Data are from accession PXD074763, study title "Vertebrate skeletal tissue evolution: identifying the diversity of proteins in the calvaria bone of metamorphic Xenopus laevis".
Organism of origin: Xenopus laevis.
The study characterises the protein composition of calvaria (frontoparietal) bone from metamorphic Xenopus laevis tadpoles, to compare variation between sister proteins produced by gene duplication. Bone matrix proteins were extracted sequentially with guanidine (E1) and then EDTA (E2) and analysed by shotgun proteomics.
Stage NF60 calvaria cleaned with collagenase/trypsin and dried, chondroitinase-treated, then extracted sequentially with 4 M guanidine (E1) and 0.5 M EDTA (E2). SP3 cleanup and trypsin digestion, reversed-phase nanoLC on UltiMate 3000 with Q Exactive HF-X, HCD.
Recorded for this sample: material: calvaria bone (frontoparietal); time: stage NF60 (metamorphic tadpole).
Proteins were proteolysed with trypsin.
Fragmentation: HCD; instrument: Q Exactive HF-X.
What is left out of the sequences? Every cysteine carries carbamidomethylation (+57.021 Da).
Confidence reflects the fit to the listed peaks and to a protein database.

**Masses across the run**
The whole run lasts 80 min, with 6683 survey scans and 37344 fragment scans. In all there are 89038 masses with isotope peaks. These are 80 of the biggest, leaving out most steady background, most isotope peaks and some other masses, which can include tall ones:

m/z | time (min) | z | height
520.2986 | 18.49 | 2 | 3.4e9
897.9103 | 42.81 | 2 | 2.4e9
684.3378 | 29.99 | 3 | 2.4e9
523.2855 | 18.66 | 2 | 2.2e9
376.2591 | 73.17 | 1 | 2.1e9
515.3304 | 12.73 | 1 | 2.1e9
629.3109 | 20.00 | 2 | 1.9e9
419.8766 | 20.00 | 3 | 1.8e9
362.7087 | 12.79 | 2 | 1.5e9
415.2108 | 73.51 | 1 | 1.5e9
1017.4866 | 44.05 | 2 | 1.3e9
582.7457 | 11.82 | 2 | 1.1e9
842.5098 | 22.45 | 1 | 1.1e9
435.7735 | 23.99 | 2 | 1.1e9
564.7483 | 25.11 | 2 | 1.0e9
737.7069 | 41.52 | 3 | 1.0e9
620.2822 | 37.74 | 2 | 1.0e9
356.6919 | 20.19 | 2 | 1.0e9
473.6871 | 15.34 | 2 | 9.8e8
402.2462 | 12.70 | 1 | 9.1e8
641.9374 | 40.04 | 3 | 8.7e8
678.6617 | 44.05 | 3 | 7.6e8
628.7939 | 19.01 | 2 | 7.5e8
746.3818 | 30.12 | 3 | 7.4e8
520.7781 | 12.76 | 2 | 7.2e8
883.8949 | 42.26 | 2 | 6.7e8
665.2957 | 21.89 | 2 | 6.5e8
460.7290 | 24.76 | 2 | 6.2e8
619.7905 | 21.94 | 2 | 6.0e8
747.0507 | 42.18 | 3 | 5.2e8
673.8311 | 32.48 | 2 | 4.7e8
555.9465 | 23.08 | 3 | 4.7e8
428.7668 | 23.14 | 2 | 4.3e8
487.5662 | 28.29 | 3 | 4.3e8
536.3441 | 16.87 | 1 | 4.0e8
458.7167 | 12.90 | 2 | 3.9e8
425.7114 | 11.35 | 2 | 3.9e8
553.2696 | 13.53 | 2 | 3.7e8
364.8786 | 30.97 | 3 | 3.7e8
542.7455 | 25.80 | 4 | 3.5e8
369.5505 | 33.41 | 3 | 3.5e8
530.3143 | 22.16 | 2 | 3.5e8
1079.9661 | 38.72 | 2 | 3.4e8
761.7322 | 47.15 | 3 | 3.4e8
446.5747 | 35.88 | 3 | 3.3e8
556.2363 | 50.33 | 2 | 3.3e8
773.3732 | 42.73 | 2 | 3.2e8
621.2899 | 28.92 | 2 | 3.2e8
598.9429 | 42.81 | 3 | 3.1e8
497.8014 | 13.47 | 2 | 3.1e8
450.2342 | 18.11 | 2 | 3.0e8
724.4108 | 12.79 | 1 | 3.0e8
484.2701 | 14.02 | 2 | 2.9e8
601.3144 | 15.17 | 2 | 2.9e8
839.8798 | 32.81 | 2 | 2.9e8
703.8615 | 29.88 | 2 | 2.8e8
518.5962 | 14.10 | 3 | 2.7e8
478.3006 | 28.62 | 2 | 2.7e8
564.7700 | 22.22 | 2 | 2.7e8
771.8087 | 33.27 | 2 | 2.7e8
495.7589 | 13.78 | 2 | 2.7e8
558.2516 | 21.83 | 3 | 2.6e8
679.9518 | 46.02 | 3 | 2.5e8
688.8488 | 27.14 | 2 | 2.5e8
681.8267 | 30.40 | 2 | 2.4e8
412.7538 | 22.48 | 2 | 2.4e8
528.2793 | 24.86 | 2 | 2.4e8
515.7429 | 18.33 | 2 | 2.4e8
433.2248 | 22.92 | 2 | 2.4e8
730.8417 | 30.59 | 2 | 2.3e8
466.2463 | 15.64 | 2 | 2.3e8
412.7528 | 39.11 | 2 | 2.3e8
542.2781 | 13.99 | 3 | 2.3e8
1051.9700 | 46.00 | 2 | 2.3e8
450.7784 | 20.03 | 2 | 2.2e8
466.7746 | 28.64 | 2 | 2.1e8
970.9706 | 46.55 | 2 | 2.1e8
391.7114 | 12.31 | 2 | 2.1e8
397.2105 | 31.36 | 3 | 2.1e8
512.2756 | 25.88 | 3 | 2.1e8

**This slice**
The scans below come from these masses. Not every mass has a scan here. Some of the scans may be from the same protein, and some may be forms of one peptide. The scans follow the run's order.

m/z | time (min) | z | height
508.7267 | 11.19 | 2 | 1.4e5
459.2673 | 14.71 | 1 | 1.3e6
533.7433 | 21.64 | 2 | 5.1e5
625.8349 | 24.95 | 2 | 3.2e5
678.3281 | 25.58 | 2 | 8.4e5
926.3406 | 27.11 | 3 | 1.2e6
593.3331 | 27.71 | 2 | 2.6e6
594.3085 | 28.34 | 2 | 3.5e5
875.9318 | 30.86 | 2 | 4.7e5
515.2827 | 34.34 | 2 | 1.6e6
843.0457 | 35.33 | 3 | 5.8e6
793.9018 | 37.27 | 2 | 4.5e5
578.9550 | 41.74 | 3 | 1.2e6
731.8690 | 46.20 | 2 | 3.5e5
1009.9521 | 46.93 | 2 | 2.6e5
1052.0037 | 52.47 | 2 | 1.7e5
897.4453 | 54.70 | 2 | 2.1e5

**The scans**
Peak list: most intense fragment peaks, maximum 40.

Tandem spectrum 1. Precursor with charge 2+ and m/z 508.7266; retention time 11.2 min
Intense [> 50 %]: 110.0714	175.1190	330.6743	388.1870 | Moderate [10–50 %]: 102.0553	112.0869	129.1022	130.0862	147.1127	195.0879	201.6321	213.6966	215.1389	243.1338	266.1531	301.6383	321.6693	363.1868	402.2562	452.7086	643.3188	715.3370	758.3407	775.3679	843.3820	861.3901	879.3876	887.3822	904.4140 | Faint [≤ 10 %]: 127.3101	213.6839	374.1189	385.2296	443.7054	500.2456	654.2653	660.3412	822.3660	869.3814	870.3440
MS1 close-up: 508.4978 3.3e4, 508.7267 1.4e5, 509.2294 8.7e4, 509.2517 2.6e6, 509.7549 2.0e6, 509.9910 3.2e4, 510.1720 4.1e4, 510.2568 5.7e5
Peak identities: 102.0553 -> immonium E, 110.0714 -> immonium H, 129.1022 -> y1-H2O, 130.0862 -> y1-NH3, 147.1127 -> y1, 195.0879 -> b2, 363.1868 -> y3, 654.2653 -> b6, 822.3660 -> y7, 870.3440 -> b8, 879.3876 -> y8
Proposed peptides:
* HGLCGESEK, confident
Source protein: Glutathione S-transferase (gstm1.S, Q7SZ23)
Likely also present: IEDEEARR, charge 2, m/z 509.25; its peaks: 175.1190 -> y1, 243.1338 -> b2, 402.2562 -> y3, 660.3412 -> y5, 775.3679 -> y6, 843.3820 -> b7, 904.4140 -> y7

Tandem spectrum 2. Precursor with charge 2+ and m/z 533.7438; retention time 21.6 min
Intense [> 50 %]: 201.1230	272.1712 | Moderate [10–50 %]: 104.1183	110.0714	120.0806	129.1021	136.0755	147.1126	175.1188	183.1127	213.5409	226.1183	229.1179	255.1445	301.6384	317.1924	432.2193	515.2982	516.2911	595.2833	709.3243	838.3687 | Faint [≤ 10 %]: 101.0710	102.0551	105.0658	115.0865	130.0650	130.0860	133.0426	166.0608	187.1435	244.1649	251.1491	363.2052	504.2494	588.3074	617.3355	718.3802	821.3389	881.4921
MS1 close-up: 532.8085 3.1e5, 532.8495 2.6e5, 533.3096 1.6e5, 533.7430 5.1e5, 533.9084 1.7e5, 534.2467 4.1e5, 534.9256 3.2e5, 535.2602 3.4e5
Peak identities: 102.0551 -> immonium E, 136.0755 -> immonium Y, 175.1188 -> y1, 201.1230 -> a2, 229.1179 -> b2, 317.1924 -> y3, 432.2193 -> y4, 595.2833 -> y5, 709.3243 -> y6, 838.3687 -> y7
Proposed peptides:
* DLENYDAAR, confident
Source protein: Nucleobindin-1 (nucb1.L, A0A8J0T8A3)

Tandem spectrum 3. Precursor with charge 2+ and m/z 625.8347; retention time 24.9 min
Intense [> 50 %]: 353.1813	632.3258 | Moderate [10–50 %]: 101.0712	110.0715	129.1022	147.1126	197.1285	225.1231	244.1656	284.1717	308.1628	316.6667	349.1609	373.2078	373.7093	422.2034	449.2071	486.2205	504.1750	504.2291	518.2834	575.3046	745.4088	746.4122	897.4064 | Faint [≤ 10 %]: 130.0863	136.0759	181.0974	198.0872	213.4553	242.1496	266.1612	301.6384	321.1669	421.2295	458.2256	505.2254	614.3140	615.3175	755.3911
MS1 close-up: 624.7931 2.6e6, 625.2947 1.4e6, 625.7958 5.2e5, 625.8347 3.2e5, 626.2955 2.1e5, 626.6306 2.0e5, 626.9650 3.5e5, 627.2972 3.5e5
Peak identities: 129.1022 -> y1-H2O, 130.0863 -> y1-NH3, 147.1126 -> y1, 244.1656 -> y2, 321.1669 -> y6-NH3(2+), 755.3911 -> y7
Proposed peptides:
* PPSTLPDEVAPK, tentative
Source protein: Fibroblast growth factor receptor 1 (fgfr1, P22182), if the peptide is right

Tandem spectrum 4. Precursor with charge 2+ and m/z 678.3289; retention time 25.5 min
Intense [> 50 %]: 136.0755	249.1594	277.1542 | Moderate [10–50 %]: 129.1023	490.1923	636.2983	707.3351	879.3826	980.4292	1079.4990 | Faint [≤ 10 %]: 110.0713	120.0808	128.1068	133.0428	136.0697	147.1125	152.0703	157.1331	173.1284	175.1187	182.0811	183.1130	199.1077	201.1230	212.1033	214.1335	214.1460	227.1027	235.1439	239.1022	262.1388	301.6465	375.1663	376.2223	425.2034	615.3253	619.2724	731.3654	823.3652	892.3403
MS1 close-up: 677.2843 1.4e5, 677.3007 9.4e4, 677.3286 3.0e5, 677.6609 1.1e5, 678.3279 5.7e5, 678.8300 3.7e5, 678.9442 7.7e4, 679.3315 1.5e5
Peak identities: 129.1023 -> y1-H2O, 136.0755 -> immonium Y, 147.1125 -> y1, 173.1284 -> int(VT-CO), 183.1130 -> int(VT-H2O), 201.1230 -> int(VT), 212.1033 -> int(PN), 249.1594 -> a2, 262.1388 -> y2, 277.1542 -> b2, 375.1663 -> int(PNY), 376.2223 -> b3, 425.2034 -> y3, 490.1923 -> int(PNYD), 619.2724 -> y5-NH3, 636.2983 -> y5, 707.3351 -> y6, 879.3826 -> y8, 980.4292 -> y9, 1079.4990 -> y10
Proposed peptides:
* LYVTGDAPNYDK, confident
Source protein: Glutathione S-transferase (gstm1.S, Q7SZ23)

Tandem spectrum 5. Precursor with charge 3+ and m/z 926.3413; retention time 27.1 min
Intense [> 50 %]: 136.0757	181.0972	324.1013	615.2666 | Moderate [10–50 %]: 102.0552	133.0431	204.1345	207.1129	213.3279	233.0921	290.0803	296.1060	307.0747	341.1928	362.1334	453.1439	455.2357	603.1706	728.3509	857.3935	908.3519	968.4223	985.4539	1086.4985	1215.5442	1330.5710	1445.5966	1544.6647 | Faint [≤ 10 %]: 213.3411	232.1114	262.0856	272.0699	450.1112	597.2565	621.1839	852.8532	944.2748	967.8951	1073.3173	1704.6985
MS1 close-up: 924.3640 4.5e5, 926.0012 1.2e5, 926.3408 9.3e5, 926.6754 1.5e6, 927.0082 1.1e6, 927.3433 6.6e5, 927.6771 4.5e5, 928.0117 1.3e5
Peak identities: 102.0552 -> immonium E, 133.0431 -> immonium C(cam), 136.0757 -> immonium Y, 204.1345 -> y2, 262.0856 -> int(CE-CO), 272.0699 -> int(CE-H2O), 290.0803 -> int(CE), 296.1060 -> a2, 324.1013 -> b2, 341.1928 -> y3, 450.1112 -> int(CEC), 453.1439 -> b3, 455.2357 -> y5, 615.2666 -> y6, 728.3509 -> y7, 852.8532 -> y15(2+), 857.3935 -> y8, 944.2748 -> b7, 967.8951 -> y17(2+), 968.4223 -> y9-NH3, 985.4539 -> y9, 1073.3173 -> b8, 1086.4985 -> y10, 1215.5442 -> y11, 1330.5710 -> y12, 1445.5966 -> y13, 1544.6647 -> y14, 1704.6985 -> y15
Proposed peptides:
* YCECDDTECVDDETQEICGGHGK, leaning

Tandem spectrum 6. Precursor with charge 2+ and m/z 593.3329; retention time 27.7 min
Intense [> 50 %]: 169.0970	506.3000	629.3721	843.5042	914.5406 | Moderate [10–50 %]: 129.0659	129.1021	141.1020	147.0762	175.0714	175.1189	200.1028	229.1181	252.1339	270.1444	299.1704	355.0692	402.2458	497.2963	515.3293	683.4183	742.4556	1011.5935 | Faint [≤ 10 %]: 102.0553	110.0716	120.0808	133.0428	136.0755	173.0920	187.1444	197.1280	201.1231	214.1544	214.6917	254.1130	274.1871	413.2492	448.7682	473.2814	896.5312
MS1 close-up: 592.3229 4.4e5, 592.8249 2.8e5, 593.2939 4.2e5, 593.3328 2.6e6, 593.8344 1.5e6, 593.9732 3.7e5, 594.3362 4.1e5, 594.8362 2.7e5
Peak identities: no ion series assigned
Proposed peptides: unknown

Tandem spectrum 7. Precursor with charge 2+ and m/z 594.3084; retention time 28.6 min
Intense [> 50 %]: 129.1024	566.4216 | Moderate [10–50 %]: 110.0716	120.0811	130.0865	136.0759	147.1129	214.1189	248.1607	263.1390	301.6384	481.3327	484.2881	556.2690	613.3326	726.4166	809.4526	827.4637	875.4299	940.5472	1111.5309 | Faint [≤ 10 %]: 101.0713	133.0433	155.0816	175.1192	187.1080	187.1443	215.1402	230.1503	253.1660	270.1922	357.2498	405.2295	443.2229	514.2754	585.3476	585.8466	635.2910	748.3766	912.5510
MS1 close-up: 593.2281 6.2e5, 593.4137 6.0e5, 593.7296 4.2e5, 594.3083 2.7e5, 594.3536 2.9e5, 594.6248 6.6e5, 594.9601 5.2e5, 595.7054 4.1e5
Peak identities: 101.0713 -> immonium Q, 129.1024 -> y1-H2O, 130.0865 -> y1-NH3, 147.1129 -> y1, 214.1189 -> b2, 875.4299 -> y8
Proposed peptides:
* VNVPGSMDQLK, leaning
Source protein: Nucleobindin-1 (nucb1.L, A0A8J0T8A3), if the peptide is right

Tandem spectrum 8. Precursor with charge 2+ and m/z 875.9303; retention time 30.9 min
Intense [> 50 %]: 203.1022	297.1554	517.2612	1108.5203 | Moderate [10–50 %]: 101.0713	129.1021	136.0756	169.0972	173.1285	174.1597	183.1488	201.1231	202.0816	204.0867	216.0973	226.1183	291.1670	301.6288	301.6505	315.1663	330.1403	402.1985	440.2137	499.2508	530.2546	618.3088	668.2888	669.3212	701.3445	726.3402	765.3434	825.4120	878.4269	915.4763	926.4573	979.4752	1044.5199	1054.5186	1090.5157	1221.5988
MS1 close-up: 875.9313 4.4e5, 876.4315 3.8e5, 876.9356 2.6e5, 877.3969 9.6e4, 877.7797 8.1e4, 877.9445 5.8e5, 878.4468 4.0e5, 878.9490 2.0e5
Peak identities: 101.0713 -> immonium Q, 129.1021 -> y1-H2O, 173.1285 -> a2, 201.1231 -> b2, 202.0816 -> int(NS), 216.0973 -> int(SQ), 291.1670 -> y3, 297.1554 -> b3-H2O, 315.1663 -> b3, 330.1403 -> int(NSQ), 402.1985 -> b4, 499.2508 -> y5-H2O, 517.2612 -> y5, 530.2546 -> b5, 618.3088 -> y6, 701.3445 -> y7-CH4SO, 765.3434 -> y7, 878.4269 -> y8, 915.4763 -> y9-CH4SO, 979.4752 -> y9, 1044.5199 -> y10-CH4SO, 1090.5157 -> y10-H2O, 1108.5203 -> y10, 1221.5988 -> y11
Proposed peptides:
* SLNSQIETIM(ox)TPEGSK, confident
Source protein: Collagen type I alpha 2 L homeolog isoform X1 (col1a2.L, A0A1L8FVR5)

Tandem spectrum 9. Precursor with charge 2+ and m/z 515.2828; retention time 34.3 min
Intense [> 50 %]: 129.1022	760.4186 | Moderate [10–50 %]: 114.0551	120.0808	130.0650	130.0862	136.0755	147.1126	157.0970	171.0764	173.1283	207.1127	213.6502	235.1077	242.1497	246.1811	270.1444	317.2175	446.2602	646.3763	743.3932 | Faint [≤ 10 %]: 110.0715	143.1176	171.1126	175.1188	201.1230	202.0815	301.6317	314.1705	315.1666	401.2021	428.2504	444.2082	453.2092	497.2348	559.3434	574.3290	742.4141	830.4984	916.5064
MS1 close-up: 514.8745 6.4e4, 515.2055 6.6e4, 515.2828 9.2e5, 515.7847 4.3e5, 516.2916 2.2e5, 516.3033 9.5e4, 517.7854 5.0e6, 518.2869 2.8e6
Peak identities: 114.0551 -> b1, 129.1022 -> y1-H2O, 130.0862 -> y1-NH3, 143.1176 -> int(AV-CO), 147.1126 -> y1, 157.0970 -> int(GV), 171.0764 -> b2, 171.1126 -> int(AV), 173.1283 -> int(SL-CO), 201.1230 -> int(SL), 202.0815 -> int(NS), 242.1497 -> a3, 246.1811 -> y2, 270.1444 -> b3, 314.1705 -> int(LEA), 315.1666 -> int(NSL), 317.2175 -> y3, 401.2021 -> int(SLEA), 428.2504 -> y4-H2O, 444.2082 -> int(NSLE), 446.2602 -> y4, 453.2092 -> b5-H2O, 559.3434 -> y5, 646.3763 -> y6, 742.4141 -> y7-H2O, 743.3932 -> y7-NH3, 760.4186 -> y7, 916.5064 -> y9
Proposed peptides:
* (ac)-AGVNSLEAVK, confident
Source protein: Tm-4 protein (tpm4.S, Q6PF72)

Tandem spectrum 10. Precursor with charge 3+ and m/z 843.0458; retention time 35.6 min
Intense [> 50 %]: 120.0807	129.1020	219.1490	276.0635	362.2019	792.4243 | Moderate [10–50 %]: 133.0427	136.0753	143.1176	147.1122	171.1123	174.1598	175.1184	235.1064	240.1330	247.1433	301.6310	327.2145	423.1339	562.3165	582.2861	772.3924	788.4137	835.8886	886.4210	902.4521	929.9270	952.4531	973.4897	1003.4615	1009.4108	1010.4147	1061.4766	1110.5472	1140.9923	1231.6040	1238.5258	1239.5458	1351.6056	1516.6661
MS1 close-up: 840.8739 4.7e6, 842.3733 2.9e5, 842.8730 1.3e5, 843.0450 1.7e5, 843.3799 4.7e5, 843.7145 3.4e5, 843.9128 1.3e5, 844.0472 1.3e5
Peak identities: 120.0807 -> immonium F, 129.1020 -> y1-H2O, 133.0427 -> immonium C(cam), 147.1122 -> y1, 219.1490 -> a2, 235.1064 -> int(FS), 247.1433 -> b2, 276.0635 -> int(CD), 362.2019 -> y3, 423.1339 -> int(FCD), 562.3165 -> y5, 788.4137 -> y7, 835.8886 -> y15(2+), 886.4210 -> y16(2+), 902.4521 -> y8, 929.9270 -> y17(2+), 973.4897 -> y9, 1003.4615 -> y18(2+), 1110.5472 -> y10, 1140.9923 -> y20(2+)
Proposed peptides:
* VFCDFSTGETCIHANPESISQK, confident
Source protein: Collagen type I alpha 2 L homeolog isoform X1 (col1a2.L, A0A1L8FVR5)

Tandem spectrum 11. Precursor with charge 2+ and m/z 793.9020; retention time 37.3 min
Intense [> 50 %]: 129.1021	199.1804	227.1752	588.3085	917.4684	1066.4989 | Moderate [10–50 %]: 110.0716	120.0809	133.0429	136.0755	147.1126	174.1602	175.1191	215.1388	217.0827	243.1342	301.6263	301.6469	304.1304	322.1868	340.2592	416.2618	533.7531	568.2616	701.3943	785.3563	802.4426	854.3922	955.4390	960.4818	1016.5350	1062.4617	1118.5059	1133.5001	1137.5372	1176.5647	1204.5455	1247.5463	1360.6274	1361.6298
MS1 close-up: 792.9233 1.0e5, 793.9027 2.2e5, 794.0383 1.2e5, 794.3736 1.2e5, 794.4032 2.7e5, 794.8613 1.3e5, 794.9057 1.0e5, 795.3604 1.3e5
Peak identities: 129.1021 -> y1-H2O, 136.0755 -> immonium Y, 147.1126 -> y1, 199.1804 -> a2, 227.1752 -> b2, 340.2592 -> b3, 568.2616 -> y4, 854.3922 -> y7, 955.4390 -> y8, 1118.5059 -> y9, 1247.5463 -> y10, 1360.6274 -> y11, 1361.6298 -> y11+i
Proposed peptides:
* LLLEYTGTQYEEK, confident
Source protein: Glutathione S-transferase (gstm1.S, Q7SZ23)

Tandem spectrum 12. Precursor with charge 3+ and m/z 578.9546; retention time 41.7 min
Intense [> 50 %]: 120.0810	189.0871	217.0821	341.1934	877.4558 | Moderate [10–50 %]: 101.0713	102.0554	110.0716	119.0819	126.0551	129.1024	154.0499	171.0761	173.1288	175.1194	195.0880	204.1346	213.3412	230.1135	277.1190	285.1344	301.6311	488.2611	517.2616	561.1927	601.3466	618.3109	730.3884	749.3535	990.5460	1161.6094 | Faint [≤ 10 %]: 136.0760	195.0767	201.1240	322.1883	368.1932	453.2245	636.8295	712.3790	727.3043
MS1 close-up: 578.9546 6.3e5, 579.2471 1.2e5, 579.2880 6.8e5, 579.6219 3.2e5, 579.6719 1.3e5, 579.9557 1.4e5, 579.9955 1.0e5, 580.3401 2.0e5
Relative to scan 8, the neutral mass is about 16.00 Da lighter. The peaks in common include scan 8's b2, y5 and y6. Shifted by that mass: scan 8's y7 to 749.3535.
Peak identities: 101.0713 -> immonium Q, 102.0554 -> immonium E, 129.1024 -> y1-H2O, 173.1288 -> a2, 201.1240 -> b2, 517.2616 -> y5, 618.3109 -> y6, 749.3535 -> y7
Proposed peptides:
* SLNSQIETIMTPEGSK, fairly confident
Source protein: Collagen type I alpha 2 L homeolog isoform X1 (col1a2.L, A0A1L8FVR5)

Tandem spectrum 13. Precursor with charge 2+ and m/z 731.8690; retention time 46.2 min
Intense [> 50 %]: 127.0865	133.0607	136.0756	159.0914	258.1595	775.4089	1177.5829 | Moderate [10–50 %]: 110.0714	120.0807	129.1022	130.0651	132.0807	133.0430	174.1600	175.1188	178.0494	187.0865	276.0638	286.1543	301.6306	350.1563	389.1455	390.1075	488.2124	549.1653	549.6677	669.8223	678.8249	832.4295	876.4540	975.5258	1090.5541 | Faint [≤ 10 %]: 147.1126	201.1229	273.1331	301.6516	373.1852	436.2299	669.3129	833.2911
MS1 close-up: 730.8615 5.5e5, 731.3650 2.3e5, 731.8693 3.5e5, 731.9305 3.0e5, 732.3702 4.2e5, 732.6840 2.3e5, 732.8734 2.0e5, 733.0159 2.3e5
Peak identities: 120.0807 -> immonium F, 159.0914 -> immonium W, 175.1188 -> y1, 201.1229 -> int(VT), 258.1595 -> a2, 286.1543 -> b2, 373.1852 -> b3, 389.1455 -> int(WSD), 436.2299 -> y3, 488.2124 -> b4, 775.4089 -> y6, 876.4540 -> y7, 975.5258 -> y8, 1090.5541 -> y9, 1177.5829 -> y10
Proposed peptides:
* VWSDVTPLEFNR, confident
Source protein: 72 kDa type IV collagenase (XELAEV_18024696mg, A0A974CZB4)

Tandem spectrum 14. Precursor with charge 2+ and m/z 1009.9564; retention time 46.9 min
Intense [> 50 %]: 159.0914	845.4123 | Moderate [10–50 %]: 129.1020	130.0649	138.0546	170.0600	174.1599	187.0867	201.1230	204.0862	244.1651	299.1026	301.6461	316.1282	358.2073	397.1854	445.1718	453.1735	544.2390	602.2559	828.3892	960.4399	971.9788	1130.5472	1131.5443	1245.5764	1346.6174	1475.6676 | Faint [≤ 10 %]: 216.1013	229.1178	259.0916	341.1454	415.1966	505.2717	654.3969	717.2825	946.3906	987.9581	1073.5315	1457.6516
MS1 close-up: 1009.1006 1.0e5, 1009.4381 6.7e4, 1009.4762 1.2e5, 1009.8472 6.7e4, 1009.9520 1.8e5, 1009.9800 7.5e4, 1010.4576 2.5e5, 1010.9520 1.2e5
Peak identities: 129.1020 -> y1-H2O, 159.0914 -> immonium W, 201.1230 -> a2, 229.1178 -> b2, 244.1651 -> y2, 259.0916 -> int(EE), 316.1282 -> int(WE), 341.1454 -> int(PNE), 358.2073 -> y3, 397.1854 -> b3-H2O, 415.1966 -> b3, 445.1718 -> int(WEE), 505.2717 -> y4, 544.2390 -> b4, 602.2559 -> int(PNEFN), 828.3892 -> y7-NH3, 845.4123 -> y7, 960.4399 -> y8, 1073.5315 -> y9, 1130.5472 -> y10, 1131.5443 -> y10+i, 1245.5764 -> y11, 1346.6174 -> y12, 1457.6516 -> y13-H2O, 1475.6676 -> y13
Proposed peptides:
* EVWEETDGLDPNEFNPK, confident
Source protein: Nucleobindin-1 (nucb1.L, A0A8J0T8A3)

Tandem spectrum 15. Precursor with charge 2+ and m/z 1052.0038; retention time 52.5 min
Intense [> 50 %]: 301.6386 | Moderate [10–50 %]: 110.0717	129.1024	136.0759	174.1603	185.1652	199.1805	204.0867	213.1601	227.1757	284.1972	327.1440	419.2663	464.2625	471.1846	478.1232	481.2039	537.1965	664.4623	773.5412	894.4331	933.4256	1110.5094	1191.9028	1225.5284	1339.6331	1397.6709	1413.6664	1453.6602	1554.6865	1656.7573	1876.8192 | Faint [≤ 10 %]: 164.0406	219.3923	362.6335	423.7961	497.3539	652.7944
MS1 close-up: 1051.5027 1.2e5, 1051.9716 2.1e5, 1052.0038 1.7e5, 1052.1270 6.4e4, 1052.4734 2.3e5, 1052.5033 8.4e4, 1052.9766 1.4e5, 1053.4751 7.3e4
Peak identities: 136.0759 -> immonium Y, 199.1805 -> a2, 227.1757 -> b2, 284.1972 -> b3, 464.2625 -> y4, 894.4331 -> y8, 1110.5094 -> y10, 1225.5284 -> y11, 1554.6865 -> y14
Proposed peptides:
* ILGYTTDLDSETVDDAFAR picked at isotope +1, fairly confident
Source protein: 72 kDa type IV collagenase (XELAEV_18024696mg, A0A974CZB4)

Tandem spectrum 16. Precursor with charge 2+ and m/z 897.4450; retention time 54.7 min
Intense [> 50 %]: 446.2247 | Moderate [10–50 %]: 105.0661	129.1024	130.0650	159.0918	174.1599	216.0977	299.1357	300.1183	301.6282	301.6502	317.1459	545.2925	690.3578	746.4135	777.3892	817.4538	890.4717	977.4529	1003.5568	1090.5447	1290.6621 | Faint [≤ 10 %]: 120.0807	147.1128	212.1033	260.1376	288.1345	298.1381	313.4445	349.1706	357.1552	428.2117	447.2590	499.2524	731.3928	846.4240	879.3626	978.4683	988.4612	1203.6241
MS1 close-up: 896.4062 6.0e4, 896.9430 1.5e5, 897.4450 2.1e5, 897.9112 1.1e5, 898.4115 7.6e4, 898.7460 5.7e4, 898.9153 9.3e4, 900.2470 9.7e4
Peak identities: 129.1024 -> y1-H2O, 147.1128 -> y1, 159.0918 -> immonium W, 216.0977 -> b2, 260.1376 -> int(TW-CO), 288.1345 -> int(TW), 299.1357 -> b3-H2O, 300.1183 -> b3-NH3, 317.1459 -> b3, 349.1706 -> y3, 428.2117 -> y4-H2O, 446.2247 -> y4, 545.2925 -> y5, 731.3928 -> y7, 846.4240 -> y8, 977.4529 -> y9, 1090.5447 -> y10, 1203.6241 -> y11, 1290.6621 -> y12
Proposed peptides:
* SQTWSLIMDSVVPSDK picked at isotope +1, confident
Source protein: Fibroblast growth factor receptor 1 (fgfr1, P22182)

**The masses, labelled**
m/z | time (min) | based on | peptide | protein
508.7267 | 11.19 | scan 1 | HGLCGESEK | gstm1.S
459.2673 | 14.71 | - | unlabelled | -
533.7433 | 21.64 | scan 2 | DLENYDAAR | nucb1.L
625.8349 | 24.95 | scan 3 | PPSTLPDEVAPK (uncertain) | fgfr1, if the peptide is right
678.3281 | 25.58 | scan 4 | LYVTGDAPNYDK | gstm1.S
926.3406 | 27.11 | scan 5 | YCECDDTECVDDETQEICGGHGK (uncertain) | -
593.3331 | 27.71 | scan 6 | unlabelled | -
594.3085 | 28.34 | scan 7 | VNVPGSMDQLK (uncertain) | nucb1.L, if the peptide is right
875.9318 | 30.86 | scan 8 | SLNSQIETIM(ox)TPEGSK | col1a2.L
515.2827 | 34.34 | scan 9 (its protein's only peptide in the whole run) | (ac)-AGVNSLEAVK | tpm4.S (rests on one peptide)
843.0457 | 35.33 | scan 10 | VFCDFSTGETCIHANPESISQK | col1a2.L
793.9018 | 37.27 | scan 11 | LLLEYTGTQYEEK | gstm1.S
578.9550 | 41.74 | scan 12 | SLNSQIETIMTPEGSK | col1a2.L
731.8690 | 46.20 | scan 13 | VWSDVTPLEFNR | 72 kDa type IV collagenase (A0A974CZB4)
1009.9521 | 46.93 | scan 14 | EVWEETDGLDPNEFNPK | nucb1.L
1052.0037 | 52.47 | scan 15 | ILGYTTDLDSETVDDAFAR picked at isotope +1 | 72 kDa type IV collagenase (A0A974CZB4)
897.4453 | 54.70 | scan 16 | SQTWSLIMDSVVPSDK picked at isotope +1 | fgfr1

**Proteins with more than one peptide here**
- Scans 1, 4 and 11: 3 peptides of Glutathione S-transferase (gstm1.S, Q7SZ23). These scans cover residues 19-43 and 84-92 of its 219 residues.
- Scans 2 and 14: 2 peptides of Nucleobindin-1 (nucb1.L, A0A8J0T8A3). These scans cover residues 191-199 and 257-273 of its 501 residues. Scan 7 may belong here too.
- Scans 8, 10 and 12: 2 peptides of Collagen type I alpha 2 L homeolog isoform X1 (col1a2.L, A0A1L8FVR5). These scans cover residues 1132-1147 and 1184-1205 of its 1358 residues.
- Scans 13 and 15: 2 peptides of 72 kDa type IV collagenase (XELAEV_18024696mg, A0A974CZB4). These scans cover residues 124-142 and 146-157 of its 656 residues.